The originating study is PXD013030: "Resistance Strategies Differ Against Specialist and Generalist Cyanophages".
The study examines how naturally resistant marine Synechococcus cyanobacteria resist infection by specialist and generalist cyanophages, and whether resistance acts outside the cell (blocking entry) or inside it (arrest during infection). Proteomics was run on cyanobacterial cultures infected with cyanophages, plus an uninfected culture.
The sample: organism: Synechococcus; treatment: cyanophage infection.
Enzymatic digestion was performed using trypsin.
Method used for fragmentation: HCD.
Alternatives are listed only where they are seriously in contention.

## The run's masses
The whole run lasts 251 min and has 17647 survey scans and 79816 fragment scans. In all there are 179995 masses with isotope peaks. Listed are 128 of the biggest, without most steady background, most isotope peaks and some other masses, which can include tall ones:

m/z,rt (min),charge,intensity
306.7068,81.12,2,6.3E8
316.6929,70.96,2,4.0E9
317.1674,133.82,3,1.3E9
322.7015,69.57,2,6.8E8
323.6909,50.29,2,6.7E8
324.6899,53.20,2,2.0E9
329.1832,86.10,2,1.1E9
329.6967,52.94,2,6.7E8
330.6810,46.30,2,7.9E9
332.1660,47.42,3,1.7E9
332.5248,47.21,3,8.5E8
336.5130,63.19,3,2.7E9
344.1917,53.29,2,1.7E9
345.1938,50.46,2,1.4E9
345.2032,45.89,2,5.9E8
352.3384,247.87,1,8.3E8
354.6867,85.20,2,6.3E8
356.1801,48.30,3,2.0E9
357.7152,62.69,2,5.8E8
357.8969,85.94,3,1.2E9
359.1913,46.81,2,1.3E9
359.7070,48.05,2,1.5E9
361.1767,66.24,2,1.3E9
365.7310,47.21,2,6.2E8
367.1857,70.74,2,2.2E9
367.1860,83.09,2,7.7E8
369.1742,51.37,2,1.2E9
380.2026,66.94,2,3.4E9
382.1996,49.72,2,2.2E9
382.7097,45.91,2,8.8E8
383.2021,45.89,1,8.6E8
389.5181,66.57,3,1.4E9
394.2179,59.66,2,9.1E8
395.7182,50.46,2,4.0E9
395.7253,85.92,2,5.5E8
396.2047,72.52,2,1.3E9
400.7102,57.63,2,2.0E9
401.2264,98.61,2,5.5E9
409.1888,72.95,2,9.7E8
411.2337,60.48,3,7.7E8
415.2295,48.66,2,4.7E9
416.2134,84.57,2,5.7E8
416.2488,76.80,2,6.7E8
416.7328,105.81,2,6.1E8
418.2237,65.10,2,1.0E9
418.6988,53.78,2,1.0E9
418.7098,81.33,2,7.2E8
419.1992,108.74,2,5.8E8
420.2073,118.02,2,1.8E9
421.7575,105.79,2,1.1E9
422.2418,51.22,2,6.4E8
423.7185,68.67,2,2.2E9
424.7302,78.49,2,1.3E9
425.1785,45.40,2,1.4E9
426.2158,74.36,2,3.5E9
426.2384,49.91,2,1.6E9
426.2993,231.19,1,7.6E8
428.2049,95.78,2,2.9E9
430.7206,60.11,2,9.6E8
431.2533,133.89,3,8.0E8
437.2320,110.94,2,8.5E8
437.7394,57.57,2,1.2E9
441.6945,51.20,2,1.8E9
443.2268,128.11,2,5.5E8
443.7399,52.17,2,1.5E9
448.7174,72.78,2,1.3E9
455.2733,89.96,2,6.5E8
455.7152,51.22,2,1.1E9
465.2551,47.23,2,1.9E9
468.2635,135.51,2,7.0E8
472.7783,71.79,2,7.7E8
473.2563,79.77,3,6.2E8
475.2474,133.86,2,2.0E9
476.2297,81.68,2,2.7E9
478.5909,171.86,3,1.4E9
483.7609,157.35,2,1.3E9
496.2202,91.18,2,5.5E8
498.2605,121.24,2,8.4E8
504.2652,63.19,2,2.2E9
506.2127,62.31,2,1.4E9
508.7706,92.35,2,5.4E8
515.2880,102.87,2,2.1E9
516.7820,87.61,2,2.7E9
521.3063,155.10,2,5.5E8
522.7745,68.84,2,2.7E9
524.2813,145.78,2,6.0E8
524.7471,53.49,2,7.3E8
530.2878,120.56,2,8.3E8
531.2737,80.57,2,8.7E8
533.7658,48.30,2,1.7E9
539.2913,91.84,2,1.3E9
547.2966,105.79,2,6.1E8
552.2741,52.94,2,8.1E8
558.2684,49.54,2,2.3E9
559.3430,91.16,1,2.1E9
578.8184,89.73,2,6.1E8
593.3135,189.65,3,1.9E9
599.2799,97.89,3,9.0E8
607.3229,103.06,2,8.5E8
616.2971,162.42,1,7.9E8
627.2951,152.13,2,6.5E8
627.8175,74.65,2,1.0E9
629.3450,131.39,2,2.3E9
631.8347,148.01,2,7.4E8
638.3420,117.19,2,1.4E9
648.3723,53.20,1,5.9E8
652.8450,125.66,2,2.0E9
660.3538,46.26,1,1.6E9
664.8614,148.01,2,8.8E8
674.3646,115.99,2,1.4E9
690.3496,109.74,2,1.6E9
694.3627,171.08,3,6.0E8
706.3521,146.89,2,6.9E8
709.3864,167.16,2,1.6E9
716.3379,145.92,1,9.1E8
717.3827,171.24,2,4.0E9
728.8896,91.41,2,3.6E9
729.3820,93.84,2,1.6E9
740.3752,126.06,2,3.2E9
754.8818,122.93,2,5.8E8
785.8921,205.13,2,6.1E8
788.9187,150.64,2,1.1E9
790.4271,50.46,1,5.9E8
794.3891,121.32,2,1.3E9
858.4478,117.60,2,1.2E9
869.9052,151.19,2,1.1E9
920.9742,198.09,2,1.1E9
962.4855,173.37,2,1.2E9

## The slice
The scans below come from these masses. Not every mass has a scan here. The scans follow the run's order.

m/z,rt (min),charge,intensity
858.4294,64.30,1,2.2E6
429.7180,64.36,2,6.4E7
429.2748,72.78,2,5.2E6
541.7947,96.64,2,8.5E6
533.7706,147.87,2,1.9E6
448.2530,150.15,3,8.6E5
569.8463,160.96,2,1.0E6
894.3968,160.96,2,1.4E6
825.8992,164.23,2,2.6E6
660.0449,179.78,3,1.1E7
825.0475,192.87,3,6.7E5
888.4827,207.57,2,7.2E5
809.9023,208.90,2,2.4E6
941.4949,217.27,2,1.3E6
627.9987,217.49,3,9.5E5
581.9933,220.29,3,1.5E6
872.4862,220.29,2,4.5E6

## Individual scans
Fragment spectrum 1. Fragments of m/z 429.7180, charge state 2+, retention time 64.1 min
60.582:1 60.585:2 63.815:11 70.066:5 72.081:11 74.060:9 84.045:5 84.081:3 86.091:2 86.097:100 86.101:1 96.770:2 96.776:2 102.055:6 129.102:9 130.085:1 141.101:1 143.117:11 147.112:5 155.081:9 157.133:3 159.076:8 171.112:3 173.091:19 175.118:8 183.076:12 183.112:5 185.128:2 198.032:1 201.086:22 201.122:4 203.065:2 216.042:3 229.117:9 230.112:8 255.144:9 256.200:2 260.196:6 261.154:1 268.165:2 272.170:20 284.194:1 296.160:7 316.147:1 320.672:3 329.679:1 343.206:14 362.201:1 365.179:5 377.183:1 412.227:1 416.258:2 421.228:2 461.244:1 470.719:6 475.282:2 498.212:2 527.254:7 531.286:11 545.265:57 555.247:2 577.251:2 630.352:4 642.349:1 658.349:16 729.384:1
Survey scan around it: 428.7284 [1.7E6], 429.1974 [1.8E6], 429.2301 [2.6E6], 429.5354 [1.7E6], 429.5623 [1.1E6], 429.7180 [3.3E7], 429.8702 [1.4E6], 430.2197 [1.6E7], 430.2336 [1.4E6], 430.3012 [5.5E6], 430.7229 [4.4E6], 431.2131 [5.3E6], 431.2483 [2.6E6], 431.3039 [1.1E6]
Proposed peptide: EALDSAPR - near certain, 99%
What each peak is: imm L/I 86.10, y5+ 545.27, b2+ 201.09, y2+ 272.17, a2+ 173.09, y6+ 658.35, y3+ 343.21, b2-H2O+ 183.08, y2-NH3+ 255.14, LD internal 229.12, SA internal 159.08, y1+ 175.12, b3-H2O+ 296.16, y5-H2O+ 527.25, a1+ 102.06, imm P 70.07, imm E-H2O 84.05, LD-CO internal 201.12, AL-CO internal 157.13, y6-H2O++ 320.67, DS internal 203.07, b5-H2O+ 498.21, AL internal 185.13, y7+ 729.38, LDS internal 316.15, y6++ 329.68, y4-H2O+ 412.23

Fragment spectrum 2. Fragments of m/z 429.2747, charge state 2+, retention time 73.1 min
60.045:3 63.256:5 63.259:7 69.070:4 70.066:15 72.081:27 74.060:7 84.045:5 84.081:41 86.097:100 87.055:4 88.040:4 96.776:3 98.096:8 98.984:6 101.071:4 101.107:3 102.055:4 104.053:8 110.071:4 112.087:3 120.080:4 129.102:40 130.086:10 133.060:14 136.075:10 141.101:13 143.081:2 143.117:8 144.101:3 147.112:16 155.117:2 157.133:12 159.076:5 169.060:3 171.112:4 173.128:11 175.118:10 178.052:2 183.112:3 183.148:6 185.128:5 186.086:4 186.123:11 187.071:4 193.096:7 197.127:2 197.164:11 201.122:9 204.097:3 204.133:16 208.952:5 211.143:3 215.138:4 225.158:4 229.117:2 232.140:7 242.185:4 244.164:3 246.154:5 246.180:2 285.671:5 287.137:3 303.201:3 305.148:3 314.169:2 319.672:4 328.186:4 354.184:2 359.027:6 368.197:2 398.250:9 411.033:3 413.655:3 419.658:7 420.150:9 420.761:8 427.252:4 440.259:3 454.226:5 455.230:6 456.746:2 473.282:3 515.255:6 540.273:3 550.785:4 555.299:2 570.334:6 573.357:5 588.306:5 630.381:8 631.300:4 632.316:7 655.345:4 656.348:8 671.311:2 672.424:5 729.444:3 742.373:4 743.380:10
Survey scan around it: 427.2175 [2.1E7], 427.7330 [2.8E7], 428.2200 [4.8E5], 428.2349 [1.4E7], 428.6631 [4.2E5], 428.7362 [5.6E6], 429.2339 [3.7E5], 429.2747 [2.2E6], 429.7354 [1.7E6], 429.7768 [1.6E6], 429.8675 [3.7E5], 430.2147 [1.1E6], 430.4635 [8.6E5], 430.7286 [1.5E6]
Proposed peptide: [Carbamidomethyl]-KVVDLVK - long shot, 20%; else K[Carbamidomethyl]VVDLVK - long shot, 15%
The doubt is over which residue is modified.
What each peak is (top candidate): imm L/I 86.10, imm K-NH3 84.08, y1-H2O+ 129.10, imm V 72.08, y1+ 147.11, b1+ 186.12, y1-NH3+ 130.09, prec-NH3++ 420.76, y5+ 573.36, y6+ 672.42, VVDL internal 427.25, VDL internal 328.19, imm D 88.04, imm K 101.11, VVD internal 314.17, y2+ 246.18

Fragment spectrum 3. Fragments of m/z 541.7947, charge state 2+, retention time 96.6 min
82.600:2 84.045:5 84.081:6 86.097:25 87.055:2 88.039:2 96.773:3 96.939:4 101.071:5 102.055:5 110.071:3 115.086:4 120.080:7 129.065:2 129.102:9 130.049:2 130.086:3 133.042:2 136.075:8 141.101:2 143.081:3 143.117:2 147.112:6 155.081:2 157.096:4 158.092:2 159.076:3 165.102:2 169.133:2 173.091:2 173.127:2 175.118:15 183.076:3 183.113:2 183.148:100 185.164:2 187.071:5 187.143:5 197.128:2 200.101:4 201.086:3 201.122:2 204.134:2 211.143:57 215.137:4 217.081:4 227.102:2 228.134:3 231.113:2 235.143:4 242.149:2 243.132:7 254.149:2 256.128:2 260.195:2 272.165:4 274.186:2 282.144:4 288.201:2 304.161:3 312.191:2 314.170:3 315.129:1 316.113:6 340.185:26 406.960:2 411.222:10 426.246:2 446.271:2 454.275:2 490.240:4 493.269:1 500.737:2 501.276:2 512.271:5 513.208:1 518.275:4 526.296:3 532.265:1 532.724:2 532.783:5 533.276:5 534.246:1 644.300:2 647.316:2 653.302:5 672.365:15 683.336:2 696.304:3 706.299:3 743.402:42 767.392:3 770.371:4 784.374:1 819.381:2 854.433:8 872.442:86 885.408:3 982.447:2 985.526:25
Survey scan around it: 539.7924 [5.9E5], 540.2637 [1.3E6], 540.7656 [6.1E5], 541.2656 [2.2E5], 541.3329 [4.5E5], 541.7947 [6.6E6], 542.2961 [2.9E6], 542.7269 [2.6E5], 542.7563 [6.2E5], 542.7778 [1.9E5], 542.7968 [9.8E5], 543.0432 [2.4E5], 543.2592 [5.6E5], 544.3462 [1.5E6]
Proposed peptide: PLEAEPGTIR - near certain, 99%
What each peak is: a2+ 183.15, y8+ 872.44, b2+ 211.14, y7+ 743.40, b3+ 340.19, y9+ 985.53, imm L/I 86.10, y6+ 672.37, y1+ 175.12, b4+ 411.22, y8-H2O+ 854.43, LE internal 243.13, TI-CO internal 187.14, imm E 102.06, prec-H2O++ 532.78, imm E-H2O 84.05, prec-NH3++ 533.28, TI internal 215.14, y5++ 272.17, LEA internal 314.17, GT internal 159.08, EA-H2O internal 183.08, y5-NH3+ 526.30, EA internal 201.09, y1-NH3+ 158.09, EP internal 227.10, PGT internal 256.13, y4+ 446.27, a3+ 312.19, TI-H2O internal 197.13, y2+ 288.20, EA-CO internal 173.09, PG internal 155.08, y9++ 493.27

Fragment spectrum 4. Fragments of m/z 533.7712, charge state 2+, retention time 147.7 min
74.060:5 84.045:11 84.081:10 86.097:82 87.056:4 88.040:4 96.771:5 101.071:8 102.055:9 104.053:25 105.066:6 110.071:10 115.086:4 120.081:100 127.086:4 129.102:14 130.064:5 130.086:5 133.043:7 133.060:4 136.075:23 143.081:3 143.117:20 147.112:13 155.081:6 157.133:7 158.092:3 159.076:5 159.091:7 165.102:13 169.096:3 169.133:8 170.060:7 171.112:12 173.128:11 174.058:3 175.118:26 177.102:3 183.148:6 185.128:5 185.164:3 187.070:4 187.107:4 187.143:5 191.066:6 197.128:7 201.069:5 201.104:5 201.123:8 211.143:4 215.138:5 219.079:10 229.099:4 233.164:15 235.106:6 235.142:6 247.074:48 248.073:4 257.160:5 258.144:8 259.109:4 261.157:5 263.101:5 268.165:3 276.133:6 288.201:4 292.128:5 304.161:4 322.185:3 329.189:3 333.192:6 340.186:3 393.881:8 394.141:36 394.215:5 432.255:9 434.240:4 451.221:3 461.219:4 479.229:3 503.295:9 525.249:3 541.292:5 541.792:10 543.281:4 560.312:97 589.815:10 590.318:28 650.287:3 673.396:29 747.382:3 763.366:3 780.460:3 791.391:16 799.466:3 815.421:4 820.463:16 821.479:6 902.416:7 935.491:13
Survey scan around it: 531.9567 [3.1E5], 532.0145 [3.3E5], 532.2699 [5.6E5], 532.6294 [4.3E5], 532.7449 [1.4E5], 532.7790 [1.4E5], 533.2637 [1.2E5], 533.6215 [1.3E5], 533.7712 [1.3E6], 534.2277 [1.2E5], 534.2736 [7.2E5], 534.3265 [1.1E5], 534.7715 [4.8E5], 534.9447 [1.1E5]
Proposed peptide: MDFIGAASVR - near certain, 99%
What each peak is: imm F 120.08, y6+ 560.31, imm L/I 86.10, b2+ 247.07, b3+ 394.14, y7+ 673.40, y1+ 175.12, imm M 104.05, IG-CO internal 143.12, y8+ 820.46, FI-CO internal 233.16, y9+ 935.49, IG internal 171.11, a2+ 219.08, y5+ 503.30, y4+ 432.26, ASV internal 258.14, DF-CO internal 235.11, FI internal 261.16, DF internal 263.10, y2-NH3+ 257.16, AS internal 159.08, SV internal 187.11, AA-CO internal 115.09, imm D 88.04, y6-NH3+ 543.28, y1-NH3+ 158.09, AA internal 143.08, SV-H2O internal 169.10

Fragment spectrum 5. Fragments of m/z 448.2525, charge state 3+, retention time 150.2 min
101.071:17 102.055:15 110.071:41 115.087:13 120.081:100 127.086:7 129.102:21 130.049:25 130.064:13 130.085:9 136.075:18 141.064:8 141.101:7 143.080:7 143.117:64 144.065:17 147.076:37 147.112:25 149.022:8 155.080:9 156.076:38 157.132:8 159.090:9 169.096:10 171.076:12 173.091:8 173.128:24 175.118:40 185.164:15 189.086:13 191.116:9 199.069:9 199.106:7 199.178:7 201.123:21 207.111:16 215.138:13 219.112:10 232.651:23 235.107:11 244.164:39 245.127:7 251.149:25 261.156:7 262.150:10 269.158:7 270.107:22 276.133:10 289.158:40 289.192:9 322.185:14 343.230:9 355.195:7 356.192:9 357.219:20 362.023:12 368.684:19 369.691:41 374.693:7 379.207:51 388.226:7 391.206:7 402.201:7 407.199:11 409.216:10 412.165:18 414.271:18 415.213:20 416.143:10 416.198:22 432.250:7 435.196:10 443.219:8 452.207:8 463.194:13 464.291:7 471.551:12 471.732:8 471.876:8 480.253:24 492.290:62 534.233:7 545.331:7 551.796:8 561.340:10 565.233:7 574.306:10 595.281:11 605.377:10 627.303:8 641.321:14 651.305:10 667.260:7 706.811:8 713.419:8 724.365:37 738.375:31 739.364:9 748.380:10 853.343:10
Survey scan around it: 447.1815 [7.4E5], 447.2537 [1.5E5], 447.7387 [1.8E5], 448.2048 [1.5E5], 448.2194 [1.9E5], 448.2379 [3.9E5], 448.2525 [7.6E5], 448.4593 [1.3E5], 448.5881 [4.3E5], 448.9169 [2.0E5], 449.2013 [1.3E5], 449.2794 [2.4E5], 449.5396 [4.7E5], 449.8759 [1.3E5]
Proposed peptide: IHQIIPGDISLH - near certain, 99%
What each peak is: b4+ 492.29, b3+ 379.21, imm H 110.07, y7++ 369.69, y1+ 156.08, y7+ 738.38, b2+ 251.15, PGD internal 270.11, imm Q 101.07, y9+++ 322.19, y6+ 641.32, b5+ 605.38, y3+ 356.19, y2+ 269.16

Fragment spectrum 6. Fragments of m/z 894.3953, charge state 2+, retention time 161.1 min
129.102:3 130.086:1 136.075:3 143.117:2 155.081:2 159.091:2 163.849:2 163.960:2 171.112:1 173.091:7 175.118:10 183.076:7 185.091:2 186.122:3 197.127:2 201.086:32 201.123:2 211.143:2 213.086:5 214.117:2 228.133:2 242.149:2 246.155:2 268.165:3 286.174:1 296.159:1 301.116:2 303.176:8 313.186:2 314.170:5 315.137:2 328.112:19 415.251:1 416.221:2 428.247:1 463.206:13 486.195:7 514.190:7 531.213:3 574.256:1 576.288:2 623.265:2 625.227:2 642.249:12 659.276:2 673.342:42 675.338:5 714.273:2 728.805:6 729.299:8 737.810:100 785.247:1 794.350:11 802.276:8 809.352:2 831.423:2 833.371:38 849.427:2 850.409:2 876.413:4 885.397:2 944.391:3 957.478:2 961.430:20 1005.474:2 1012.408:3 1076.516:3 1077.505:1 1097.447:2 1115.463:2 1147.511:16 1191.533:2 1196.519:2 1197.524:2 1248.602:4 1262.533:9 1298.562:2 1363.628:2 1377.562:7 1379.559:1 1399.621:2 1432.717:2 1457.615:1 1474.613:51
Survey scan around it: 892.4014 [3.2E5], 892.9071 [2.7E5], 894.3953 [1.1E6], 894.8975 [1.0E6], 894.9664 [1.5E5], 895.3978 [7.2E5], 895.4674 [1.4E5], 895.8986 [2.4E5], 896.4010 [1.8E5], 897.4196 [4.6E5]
Proposed peptide: EAIPDDWQC[Carbamidomethyl]PIC[Carbamidomethyl]GAR - near certain, 99%
What each peak is: y12++ 737.81, y12+ 1474.61, y6+ 673.34, y7+ 833.37, b2+ 201.09, y8+ 961.43, PDD internal 328.11, y9+ 1147.51, y4+ 463.21, PDDWQ internal 642.25, y13++ 794.35, y1+ 175.12, y10+ 1262.53, PDDWQC[Carbamidomethyl] internal 802.28, y12-NH3++ 729.30, y3+ 303.18, b2-H2O+ 183.08, a2+ 173.09, y11+ 1377.56, PDDW internal 514.19, y12-H2O++ 728.81, PD internal 213.09, b3+ 314.17, y5+ 576.29, PD-CO internal 185.09, b6-H2O+ 623.27, IP internal 211.14, y2+ 246.16, imm W 159.09, y9++ 574.26, b3-H2O+ 296.16, a3+ 286.17

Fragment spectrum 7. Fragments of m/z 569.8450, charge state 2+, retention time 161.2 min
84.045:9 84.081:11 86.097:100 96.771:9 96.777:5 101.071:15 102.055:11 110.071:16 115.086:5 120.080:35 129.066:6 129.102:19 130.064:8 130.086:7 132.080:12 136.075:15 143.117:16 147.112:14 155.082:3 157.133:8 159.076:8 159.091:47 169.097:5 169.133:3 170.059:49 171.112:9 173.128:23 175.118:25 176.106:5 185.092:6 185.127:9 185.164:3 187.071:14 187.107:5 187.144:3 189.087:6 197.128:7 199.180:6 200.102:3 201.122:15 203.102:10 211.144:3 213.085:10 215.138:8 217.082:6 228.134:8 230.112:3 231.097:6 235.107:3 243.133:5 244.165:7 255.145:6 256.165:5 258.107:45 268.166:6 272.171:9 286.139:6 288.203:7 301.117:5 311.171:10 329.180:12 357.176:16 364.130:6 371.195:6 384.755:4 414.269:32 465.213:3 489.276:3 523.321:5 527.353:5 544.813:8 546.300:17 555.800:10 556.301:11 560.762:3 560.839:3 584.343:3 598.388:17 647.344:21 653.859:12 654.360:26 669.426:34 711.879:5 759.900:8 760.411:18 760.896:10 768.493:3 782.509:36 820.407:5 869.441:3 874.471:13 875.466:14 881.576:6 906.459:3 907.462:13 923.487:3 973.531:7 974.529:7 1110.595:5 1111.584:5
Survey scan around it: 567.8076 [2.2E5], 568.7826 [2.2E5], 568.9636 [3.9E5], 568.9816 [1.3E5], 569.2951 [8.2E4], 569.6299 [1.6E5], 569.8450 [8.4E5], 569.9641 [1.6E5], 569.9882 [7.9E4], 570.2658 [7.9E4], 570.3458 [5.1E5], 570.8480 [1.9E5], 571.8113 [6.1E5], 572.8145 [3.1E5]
Proposed peptide: ADAVLAALPAVK - near certain, 99%
What each peak is: imm L/I 86.10, b3+ 258.11, y8+ 782.51, y7+ 669.43, y4+ 414.27, y1-H2O+ 129.10, y6+ 598.39, b4+ 357.18, b2+ 187.07, y1+ 147.11, a4+ 329.18, imm K-NH3 84.08, a2+ 159.08, y1-NH3+ 130.09, PAV internal 268.17, y9+ 881.58, DAV internal 286.14, y5+ 527.35, LAA internal 256.17, a3+ 230.11, prec-H2O++ 560.84
Apparently also in the isolation window: WPDPVHVNITGGGVTR (3+, m/z 568.97): y1+ 175.12, y5+ 489.28, y6+ 546.30, y7+ 647.34, y9+ 874.47, y10+ 973.53, y11+ 1110.60

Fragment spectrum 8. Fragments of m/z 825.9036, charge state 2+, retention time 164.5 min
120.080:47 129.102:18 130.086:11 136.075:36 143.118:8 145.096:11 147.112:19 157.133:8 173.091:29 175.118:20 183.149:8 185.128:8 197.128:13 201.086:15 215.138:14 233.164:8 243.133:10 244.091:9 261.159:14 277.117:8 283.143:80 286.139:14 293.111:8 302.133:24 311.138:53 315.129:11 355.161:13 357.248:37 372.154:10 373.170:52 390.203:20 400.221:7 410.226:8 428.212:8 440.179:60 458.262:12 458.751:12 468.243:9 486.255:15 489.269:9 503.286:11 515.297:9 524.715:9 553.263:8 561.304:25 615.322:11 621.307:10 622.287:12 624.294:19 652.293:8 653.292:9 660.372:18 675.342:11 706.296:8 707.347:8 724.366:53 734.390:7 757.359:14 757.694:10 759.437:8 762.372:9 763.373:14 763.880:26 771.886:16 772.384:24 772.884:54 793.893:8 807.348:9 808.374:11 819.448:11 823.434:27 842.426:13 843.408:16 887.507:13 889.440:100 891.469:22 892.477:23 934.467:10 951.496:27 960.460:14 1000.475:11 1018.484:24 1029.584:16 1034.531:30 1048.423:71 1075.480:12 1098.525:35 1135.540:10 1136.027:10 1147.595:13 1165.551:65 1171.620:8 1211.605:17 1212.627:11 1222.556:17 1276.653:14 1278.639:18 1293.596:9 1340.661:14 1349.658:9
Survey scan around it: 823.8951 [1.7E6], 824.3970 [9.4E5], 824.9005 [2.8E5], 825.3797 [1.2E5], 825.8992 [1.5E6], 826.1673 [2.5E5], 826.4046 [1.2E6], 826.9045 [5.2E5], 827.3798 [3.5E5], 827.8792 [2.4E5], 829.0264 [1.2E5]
Proposed peptide: FYEIM[Oxidation]QVYGM[Oxidation]PLK - very likely, 90%
What each peak is: a2+ 283.14, b3+ 440.18, b2+ 311.14, y6+ 724.37, imm F 120.08, y3+ 357.25, imm Y 136.08, y9+ 1098.53, y9-CH4SO+ 1034.53, y8+ 951.50, y7+ 823.43, y5+ 561.30, y1+ 147.11, y1-H2O+ 129.10, y6-CH4SO+ 660.37, y10+ 1211.61, y11+ 1340.66, y11-CH4SO+ 1276.65, y1-NH3+ 130.09, y8-NH3+ 934.47, b4+ 553.26, y7-CH4SO+ 759.44, prec-CH4SO++ 793.89

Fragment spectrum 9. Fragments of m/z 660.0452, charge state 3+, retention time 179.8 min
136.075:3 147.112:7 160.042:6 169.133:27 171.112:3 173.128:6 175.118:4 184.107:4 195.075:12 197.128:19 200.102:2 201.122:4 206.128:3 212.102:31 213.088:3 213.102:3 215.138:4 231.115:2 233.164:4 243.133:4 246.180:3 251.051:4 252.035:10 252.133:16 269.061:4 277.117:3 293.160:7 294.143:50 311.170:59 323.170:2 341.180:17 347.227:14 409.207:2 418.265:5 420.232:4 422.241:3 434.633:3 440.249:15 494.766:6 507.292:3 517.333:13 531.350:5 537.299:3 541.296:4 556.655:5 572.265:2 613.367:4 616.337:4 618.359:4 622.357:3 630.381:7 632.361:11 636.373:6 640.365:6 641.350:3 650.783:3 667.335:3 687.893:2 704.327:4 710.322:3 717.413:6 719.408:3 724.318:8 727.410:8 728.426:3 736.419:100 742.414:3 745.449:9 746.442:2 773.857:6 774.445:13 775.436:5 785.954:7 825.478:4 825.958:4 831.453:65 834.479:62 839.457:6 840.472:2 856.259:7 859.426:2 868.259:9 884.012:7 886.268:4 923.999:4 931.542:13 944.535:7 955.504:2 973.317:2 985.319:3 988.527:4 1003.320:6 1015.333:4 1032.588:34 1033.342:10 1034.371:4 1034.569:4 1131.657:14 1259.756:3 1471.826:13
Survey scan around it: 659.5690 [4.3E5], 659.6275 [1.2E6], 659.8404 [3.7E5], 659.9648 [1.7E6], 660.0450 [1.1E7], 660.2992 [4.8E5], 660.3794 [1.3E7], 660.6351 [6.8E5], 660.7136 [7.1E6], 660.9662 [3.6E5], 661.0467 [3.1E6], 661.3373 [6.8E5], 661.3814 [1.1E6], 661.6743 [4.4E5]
Proposed peptide: NPVPVPDKVTVSLDGLTVK - near certain, 99%
What each peak is: y14++ 736.42, y16++ 834.48, b3+ 311.17, b3-NH3+ 294.14, y10+ 1032.59, b2+ 212.10, PV-CO internal 169.13, PV internal 197.13, PDK internal 341.18, VPDK internal 440.25, y3+ 347.23, y11+ 1131.66, y5+ 517.33, y9+ 931.54, y14+ 1471.83, b2-NH3+ 195.08, y6+ 632.36, y7+ 745.45, y14-H2O++ 727.41, y17++ 884.01, y12++ 630.38, b3-H2O+ 293.16, y1+ 147.11, y15++ 785.95, PDKVTV internal 640.37, PVPDKV internal 636.37, VT-CO internal 173.13, y16+++ 556.66, PDKVT internal 541.30, a2+ 184.11, LT internal 215.14, y16-NH3++ 825.96, VT internal 201.12, y16-H2O++ 825.48, GL internal 171.11, y2+ 246.18, y12+ 1259.76, PD internal 213.09, PVPDK internal 537.30, b5+ 507.29, y13++ 687.89, PVPD internal 409.21

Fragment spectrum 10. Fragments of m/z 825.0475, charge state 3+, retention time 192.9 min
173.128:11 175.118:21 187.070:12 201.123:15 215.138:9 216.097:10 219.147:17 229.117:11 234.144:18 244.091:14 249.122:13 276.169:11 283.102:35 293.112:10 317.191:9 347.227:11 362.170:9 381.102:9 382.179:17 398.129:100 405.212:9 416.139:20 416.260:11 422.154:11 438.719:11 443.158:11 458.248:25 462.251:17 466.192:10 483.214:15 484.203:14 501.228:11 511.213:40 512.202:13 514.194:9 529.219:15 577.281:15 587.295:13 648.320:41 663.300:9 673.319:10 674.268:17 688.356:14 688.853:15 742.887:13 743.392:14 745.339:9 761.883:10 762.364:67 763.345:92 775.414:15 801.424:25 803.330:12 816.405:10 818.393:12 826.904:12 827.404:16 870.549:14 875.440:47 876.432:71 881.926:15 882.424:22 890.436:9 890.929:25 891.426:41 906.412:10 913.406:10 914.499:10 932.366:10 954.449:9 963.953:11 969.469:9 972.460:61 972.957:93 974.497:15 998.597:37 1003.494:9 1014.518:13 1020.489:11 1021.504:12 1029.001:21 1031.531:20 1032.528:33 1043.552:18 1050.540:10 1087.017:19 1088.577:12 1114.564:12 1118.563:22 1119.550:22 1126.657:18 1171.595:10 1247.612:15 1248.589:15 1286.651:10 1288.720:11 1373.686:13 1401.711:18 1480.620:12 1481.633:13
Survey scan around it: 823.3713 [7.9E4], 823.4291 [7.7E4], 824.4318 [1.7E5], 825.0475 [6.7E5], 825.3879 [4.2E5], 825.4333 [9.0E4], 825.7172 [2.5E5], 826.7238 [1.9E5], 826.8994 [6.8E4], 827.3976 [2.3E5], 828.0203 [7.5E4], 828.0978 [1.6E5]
Proposed peptide: EGNDLYEEFKESGVIN[Deamidated]ADDLSK - likely, 80%; else EGNDLYEEFKESGVINADDLSK picked at isotope +1 - long shot, 15%
Deamidation and a 13C precursor both add about 1 Da.
What each peak is (top candidate): b4-H2O+ 398.13, y17++ 972.96, y7+ 763.35, y8+ 876.43, y16++ 891.43, y6+ 648.32, b5-H2O+ 511.21, b3-H2O+ 283.10, y10+ 1032.53, y16-H2O++ 882.42, y11+ 1119.55, b4+ 416.14, y19++ 1087.02, y2+ 234.14, y7++ 382.18, y4+ 462.25, b6-H2O+ 674.27, y15++ iso1 827.40, y12+ 1248.59, y13++ 688.85, b5+ 529.22, LS internal 201.12, y5+ 577.28, y10-H2O+ 1014.52, b13-H2O+ iso1 1481.63, b5-NH3+ 512.20, b13-H2O+ 1480.62, b7-H2O+ 803.33, y15-NH3++ 818.39, y15++ 826.90, b2+ 187.07, y17-H2O++ 963.95, y8++ 438.72, FK internal 276.17, a5+ 501.23, y3+ 347.23, LS-CO internal 173.13, YEE internal 422.15, DL internal 229.12, y18-H2O++ 1020.49, b8-H2O+ 932.37, YE internal 293.11, b16++ 913.41, y7-H2O+ 745.34, EFK internal 405.21

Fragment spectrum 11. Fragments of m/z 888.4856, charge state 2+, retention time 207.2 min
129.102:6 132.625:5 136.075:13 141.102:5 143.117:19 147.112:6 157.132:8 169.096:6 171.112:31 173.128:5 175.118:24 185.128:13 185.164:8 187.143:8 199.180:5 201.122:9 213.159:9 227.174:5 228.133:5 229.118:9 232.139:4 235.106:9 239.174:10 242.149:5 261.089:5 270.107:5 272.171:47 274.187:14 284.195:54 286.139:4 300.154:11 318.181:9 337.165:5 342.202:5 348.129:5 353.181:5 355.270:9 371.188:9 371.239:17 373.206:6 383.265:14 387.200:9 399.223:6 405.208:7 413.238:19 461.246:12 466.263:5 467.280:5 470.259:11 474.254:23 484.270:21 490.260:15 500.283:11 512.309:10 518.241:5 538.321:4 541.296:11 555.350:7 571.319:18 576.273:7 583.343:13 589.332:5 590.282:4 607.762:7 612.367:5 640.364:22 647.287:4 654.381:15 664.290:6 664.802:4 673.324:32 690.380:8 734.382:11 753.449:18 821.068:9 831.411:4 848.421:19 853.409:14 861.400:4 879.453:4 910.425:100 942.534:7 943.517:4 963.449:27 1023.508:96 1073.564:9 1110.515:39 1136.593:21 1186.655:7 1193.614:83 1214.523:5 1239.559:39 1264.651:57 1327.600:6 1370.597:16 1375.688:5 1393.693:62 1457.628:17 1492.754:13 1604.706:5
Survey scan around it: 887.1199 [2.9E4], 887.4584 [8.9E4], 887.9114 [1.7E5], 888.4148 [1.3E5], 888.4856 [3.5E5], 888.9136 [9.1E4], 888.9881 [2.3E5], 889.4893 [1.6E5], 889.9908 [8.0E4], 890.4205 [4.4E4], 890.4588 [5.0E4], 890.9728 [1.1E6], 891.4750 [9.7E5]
Proposed peptide: VALVEAGIIGM[Dioxidation]TVSEVR - very likely, 90%
What each peak is: y8+ 910.43, y9+ 1023.51, y11+ 1193.61, y13+ 1393.69, y12+ 1264.65, b3+ 284.20, b2+ 171.11, y1+ 175.12, b7+ 640.36, y10+ 1136.59, ALVE internal 413.24, a2+ 143.12, b8+ 753.45, y5-H2O+ 571.32, y4+ 490.26, y2+ 274.19, y7+ 853.41, b4+ 383.27, b6+ 583.34, AL internal 185.13, y14+ 1492.75, VEA internal 300.15, b5+ 512.31, a4+ 355.27, LV internal 213.16, TV internal 201.12, EAGI internal 371.19, VE internal 229.12, LV-CO internal 185.16, y6+ 690.38, AL-CO internal 157.13, a6+ 555.35, II internal 227.17, AGI internal 242.15, a7+ 612.37, TV-CO internal 173.13, y13-H2O+ 1375.69, LVE internal 342.20, II-CO internal 199.18, y5+ 589.33

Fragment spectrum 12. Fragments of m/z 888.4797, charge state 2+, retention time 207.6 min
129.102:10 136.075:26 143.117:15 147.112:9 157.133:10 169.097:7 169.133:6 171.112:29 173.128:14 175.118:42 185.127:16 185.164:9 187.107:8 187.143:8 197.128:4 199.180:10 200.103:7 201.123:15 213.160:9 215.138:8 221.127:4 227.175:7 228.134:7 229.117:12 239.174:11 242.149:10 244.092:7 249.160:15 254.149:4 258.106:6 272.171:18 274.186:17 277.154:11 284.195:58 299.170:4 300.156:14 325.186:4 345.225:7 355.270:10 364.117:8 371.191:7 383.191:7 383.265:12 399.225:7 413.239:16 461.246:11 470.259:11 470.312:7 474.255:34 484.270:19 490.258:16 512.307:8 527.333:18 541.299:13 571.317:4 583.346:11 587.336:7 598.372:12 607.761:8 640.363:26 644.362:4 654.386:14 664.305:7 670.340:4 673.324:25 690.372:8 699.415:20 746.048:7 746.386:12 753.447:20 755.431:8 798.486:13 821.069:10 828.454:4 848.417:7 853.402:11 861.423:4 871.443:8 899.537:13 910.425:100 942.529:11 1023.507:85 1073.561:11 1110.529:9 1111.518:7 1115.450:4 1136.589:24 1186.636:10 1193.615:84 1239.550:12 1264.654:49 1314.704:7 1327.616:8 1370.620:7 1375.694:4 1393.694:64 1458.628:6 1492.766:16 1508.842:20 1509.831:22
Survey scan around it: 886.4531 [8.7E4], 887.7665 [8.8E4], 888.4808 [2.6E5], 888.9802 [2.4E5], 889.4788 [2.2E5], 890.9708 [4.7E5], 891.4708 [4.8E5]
Same precursor as scan 11 and at about the same time. The peaks in common include that scan's y7+, y8+, y9+, y10+, y11+, y12+, y13+ and y14+.
Proposed peptide: VALVEAGIIGM[Dioxidation]TVSEVR - very likely, 90%
What each peak is: y8+ 910.43, y9+ 1023.51, y11+ 1193.62, y13+ 1393.69, b3+ 284.20, y12+ 1264.65, y1+ 175.12, b2+ 171.11, b7+ 640.36, y10+ 1136.59, b8+ 753.45, y2+ 274.19, ALVE internal 413.24, y4+ 490.26, AL internal 185.13, y14+ 1492.77, a2+ 143.12, TV internal 201.12, TV-CO internal 173.13, VEA internal 300.16, b4+ 383.27, VE internal 229.12, b6+ 583.35, y7+ 853.40, a4+ 355.27, AGI internal 242.15, AL-CO internal 157.13, II-CO internal 199.18, LV-CO internal 185.16, LV internal 213.16, b5+ 512.31, y6+ 690.37, VS internal 187.11, II internal 227.18, EAGI internal 371.19, VS-H2O internal 169.10, EAG internal 258.11, y13-H2O+ 1375.69, y5-H2O+ 571.32

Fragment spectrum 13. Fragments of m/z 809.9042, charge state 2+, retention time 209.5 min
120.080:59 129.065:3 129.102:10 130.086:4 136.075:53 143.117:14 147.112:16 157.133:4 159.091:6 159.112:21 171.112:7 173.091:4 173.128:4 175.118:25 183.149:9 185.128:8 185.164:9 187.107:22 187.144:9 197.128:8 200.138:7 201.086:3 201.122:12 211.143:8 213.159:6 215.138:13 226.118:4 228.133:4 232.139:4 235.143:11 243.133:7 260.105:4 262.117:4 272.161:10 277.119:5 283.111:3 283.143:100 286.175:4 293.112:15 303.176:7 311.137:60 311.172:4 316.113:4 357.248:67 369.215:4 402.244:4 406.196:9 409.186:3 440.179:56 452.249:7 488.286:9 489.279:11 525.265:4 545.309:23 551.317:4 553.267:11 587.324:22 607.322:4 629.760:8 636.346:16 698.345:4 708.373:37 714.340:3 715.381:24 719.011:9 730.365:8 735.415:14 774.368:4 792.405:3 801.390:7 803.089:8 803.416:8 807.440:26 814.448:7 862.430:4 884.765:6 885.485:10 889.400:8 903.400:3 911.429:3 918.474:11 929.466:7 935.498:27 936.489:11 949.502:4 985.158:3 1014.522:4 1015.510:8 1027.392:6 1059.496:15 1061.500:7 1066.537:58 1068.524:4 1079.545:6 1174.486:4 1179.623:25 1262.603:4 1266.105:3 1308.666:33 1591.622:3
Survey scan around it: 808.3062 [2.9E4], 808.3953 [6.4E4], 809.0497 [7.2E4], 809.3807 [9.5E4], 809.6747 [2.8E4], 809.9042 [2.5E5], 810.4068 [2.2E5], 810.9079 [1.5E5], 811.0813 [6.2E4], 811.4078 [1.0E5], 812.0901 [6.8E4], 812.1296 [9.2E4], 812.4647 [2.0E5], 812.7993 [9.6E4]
Against scan 8, the neutral mass is about 32.00 Da lighter. Recurring here: scan 8's b2+, b3+, b4+, y1+ and y3+. Moved by the same mass: that scan's y9+ to 1066.54, y10+ to 1179.62, y11+ to 1308.67.
Proposed peptide: FYEIMQVYGMPLK - near certain, 99%
What each peak is: a2+ 283.14, y3+ 357.25, b2+ 311.14, imm F 120.08, y9+ 1066.54, b3+ 440.18, imm Y 136.08, y6+ 708.37, y11+ 1308.67, y8+ 935.50, y7+ 807.44, y10+ 1179.62, y5+ 545.31, y1+ 147.11, YE internal 293.11, EI-CO internal 215.14, b4+ 553.27, y8-NH3+ 918.47, y1-H2O+ 129.10, YEI internal 406.20, y4+ 488.29, PL-CO internal 183.15, PL internal 211.14, prec-NH3++ 801.39, EI internal 243.13, QV-CO internal 200.14, MQ internal 260.11, a4+ 525.27, QV internal 228.13, y1-NH3+ 130.09, b7+ 911.43

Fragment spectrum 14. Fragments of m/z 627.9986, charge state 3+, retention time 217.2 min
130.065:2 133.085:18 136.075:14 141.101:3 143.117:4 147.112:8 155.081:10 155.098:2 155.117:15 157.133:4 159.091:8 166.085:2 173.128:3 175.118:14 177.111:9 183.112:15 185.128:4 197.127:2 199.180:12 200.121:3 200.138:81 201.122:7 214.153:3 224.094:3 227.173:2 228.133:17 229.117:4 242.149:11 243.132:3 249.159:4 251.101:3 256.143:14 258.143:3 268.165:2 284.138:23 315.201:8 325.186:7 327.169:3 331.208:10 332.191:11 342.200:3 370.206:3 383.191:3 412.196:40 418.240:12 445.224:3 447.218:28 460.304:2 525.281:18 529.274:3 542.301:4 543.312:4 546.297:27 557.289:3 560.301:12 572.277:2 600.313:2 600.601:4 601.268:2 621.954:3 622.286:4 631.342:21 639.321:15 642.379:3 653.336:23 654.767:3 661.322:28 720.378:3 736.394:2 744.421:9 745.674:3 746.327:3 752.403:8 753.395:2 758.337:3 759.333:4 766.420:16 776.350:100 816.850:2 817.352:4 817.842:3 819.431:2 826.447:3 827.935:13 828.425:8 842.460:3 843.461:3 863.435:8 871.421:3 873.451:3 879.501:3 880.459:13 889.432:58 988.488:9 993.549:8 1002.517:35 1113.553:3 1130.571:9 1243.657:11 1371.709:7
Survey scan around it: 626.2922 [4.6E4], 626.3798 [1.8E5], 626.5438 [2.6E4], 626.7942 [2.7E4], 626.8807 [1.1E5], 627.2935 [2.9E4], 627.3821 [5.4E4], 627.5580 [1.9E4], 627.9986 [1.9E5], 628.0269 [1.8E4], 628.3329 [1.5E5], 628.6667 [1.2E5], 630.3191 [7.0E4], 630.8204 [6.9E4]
Proposed peptide: NLPWQLQLLDDQSGVR - near certain, 99%
What each peak is: y7+ 776.35, a2+ 200.14, y8+ 889.43, PWQ internal 412.20, y9+ 1002.52, y6+ 661.32, y5+ 546.30, PW internal 284.14, PWQLQ internal 653.34, LPWQ internal 525.28, b2+ 228.13, PWQLQL internal 766.42, b5+ 639.32, PW-CO internal 256.14, y1+ 175.12, b7+ 880.46, y14++ 827.94, LL-CO internal 199.18, y4+ 418.24, QL internal 242.15, y11+ 1243.66, y3+ 331.21, y10+ 1130.57, imm W 159.09, b8+ 993.55, b6+ 752.40, b7-NH3+ 863.44, y12+ 1371.71, b3+ 325.19, LD-CO internal 201.12, LD internal 229.12, y7-NH3+ 759.33, y7-H2O+ 758.34, QL-CO internal 214.15, y8-H2O+ 871.42, y10-NH3+ 1113.55, y5-NH3+ 529.27, y8++ 445.22, LLD internal 342.20, QLQ internal 370.21, LL internal 227.17

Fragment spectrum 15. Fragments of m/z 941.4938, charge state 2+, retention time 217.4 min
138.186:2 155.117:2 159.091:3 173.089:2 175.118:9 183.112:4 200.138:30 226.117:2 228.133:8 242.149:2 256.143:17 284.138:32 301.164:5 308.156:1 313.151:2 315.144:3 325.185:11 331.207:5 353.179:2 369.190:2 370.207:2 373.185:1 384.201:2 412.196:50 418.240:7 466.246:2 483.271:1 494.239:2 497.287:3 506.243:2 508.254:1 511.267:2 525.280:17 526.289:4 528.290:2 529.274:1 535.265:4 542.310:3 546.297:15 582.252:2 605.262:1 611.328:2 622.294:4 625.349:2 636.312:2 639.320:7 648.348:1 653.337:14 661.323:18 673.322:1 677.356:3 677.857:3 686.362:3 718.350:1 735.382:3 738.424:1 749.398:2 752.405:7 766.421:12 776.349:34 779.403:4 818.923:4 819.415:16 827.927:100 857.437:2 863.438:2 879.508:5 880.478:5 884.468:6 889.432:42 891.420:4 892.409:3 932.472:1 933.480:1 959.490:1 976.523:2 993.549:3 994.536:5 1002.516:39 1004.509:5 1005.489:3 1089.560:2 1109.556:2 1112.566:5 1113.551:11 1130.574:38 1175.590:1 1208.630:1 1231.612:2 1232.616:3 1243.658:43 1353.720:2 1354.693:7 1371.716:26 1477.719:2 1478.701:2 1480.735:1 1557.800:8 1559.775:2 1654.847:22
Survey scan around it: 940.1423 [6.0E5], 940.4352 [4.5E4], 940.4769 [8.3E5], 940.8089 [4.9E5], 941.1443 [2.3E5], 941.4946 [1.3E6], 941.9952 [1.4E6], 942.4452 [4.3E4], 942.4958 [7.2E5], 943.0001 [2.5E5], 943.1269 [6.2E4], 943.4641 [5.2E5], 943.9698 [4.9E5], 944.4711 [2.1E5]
Same neutral mass as scan 14, in a different charge state and at about the same time. Shared peaks include that scan's y6+, y7+, y8+, y9+, y10+, y11+, y12+ and y14++.
Proposed peptide: NLPWQLQLLDDQSGVR - near certain, 99%
What each peak is: y14++ 827.93, PWQ internal 412.20, y11+ 1243.66, y8+ 889.43, y9+ 1002.52, y10+ 1130.57, y7+ 776.35, PW internal 284.14, a2+ 200.14, y12+ 1371.72, y14+ 1654.85, y6+ 661.32, PW-CO internal 256.14, LPWQ internal 525.28, y14-NH3++ 819.42, y5+ 546.30, PWQLQ internal 653.34, PWQLQL internal 766.42, b3+ 325.19, y10-NH3+ 1113.55, y1+ 175.12, y13+ 1557.80, b2+ 228.13, b6+ 752.41, y12-NH3+ 1354.69, b5+ 639.32, y4+ 418.24, y15++ 884.47, y3+ 331.21, y10-H2O+ 1112.57, b5-NH3+ 622.29, y14-H2O++ 818.92, y13++ 779.40, b6-NH3+ 735.38, WQ internal 315.14, b8+ 993.55, y12-H2O++ iso1 677.86, y12-H2O++ 677.36, y12++ 686.36, imm W 159.09, b4+ 511.27, QL internal 242.15, QLQ internal 370.21, b4-NH3+ 494.24, b7-NH3+ 863.44, y5-H2O+ 528.29, b8-NH3+ 976.52, a5+ 611.33, a4+ 483.27, y5-NH3+ 529.27, b3-NH3+ 308.16

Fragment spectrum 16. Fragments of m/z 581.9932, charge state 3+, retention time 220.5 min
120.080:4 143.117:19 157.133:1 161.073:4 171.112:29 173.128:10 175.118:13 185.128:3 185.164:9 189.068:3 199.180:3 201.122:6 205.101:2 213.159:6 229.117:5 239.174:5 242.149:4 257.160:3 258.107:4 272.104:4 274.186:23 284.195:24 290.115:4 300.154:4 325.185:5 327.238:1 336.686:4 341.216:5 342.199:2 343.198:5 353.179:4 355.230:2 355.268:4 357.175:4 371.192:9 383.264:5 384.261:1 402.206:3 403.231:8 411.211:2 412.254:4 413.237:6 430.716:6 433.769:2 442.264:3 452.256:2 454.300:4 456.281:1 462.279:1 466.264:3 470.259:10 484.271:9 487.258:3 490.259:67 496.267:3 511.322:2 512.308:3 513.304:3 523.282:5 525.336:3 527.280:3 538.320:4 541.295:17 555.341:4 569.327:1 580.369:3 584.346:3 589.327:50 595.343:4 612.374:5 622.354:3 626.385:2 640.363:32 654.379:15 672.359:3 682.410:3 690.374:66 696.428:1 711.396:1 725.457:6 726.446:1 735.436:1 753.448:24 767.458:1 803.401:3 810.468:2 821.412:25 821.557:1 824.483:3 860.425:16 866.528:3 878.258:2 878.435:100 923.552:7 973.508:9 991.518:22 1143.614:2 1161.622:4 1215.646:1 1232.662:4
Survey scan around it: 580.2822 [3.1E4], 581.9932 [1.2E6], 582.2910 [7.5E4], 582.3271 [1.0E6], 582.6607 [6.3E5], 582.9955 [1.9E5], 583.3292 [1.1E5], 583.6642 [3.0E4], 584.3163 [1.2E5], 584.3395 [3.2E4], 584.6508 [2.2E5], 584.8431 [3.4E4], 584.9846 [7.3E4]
Compared with scan 12, the neutral mass is about 31.99 Da lighter. Recurring here: that scan's b4+, b5+, b7+, b8+, y1+, y2+, y4+ and y6+. Shifted by that mass: scan 12's y7+ to 821.41, y8+ to 878.44, y9+ to 991.52, y11+ to 1161.62, y12+ to 1232.66.
Proposed peptide: VALVEAGIIGMTVSEVR - near certain, 99%
What each peak is: y8+ 878.44, y4+ 490.26, y6+ 690.37, y5+ 589.33, b7+ 640.36, b2+ 171.11, y7+ 821.41, b8+ 753.45, b3+ 284.20, y2+ 274.19, y9+ 991.52, a2+ 143.12, y8-H2O+ 860.43, y1+ 175.12, TV-CO internal 173.13, y9-H2O+ 973.51, EAGI internal 371.19, LV-CO internal 185.16, y3+ 403.23, b10+ 923.55, ALVE internal 413.24, a8+ 725.46, y8-H2O++ 430.72, TV internal 201.12, LV internal 213.16, GIIG internal 341.22, b4+ 383.26, VE internal 229.12, GM-CO internal 161.07, AGI internal 242.15, VEAG internal 357.18, GMT-H2O internal 272.10, y6-H2O++ 336.69, VEA internal 300.15, EAG internal 258.11, y12+ 1232.66, a4+ 355.27, GMT internal 290.12, y11+ 1161.62, y7-H2O+ 803.40, y9-H2O++ 487.26, b5+ 512.31, GM internal 189.07, y6-H2O+ 672.36, y7-H2O++ 402.21, y9++ 496.27, AL internal 185.13, b7-H2O+ 622.35, b9+ 866.53, y2-NH3+ 257.16, y7++ 411.21, LVE internal 342.20, y11-H2O+ 1143.61, AGII internal 355.23, b8-H2O+ 735.44, AL-CO internal 157.13

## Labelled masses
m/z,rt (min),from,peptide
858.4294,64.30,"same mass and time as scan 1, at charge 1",EALDSAPR
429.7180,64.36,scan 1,EALDSAPR
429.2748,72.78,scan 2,[Carbamidomethyl]-KVVDLVK (only a guess)
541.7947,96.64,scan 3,PLEAEPGTIR
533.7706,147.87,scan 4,MDFIGAASVR
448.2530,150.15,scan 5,IHQIIPGDISLH
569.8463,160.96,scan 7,ADAVLAALPAVK
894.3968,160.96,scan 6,EAIPDDWQC[Carbamidomethyl]PIC[Carbamidomethyl]GAR
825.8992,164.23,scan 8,FYEIM[Oxidation]QVYGM[Oxidation]PLK
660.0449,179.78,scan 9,NPVPVPDKVTVSLDGLTVK
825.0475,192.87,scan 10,EGNDLYEEFKESGVIN[Deamidated]ADDLSK (uncertain)
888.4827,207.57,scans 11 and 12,VALVEAGIIGM[Dioxidation]TVSEVR
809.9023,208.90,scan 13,FYEIMQVYGMPLK
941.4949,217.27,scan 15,NLPWQLQLLDDQSGVR
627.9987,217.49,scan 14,NLPWQLQLLDDQSGVR
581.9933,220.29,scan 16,VALVEAGIIGMTVSEVR
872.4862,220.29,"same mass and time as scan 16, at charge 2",VALVEAGIIGMTVSEVR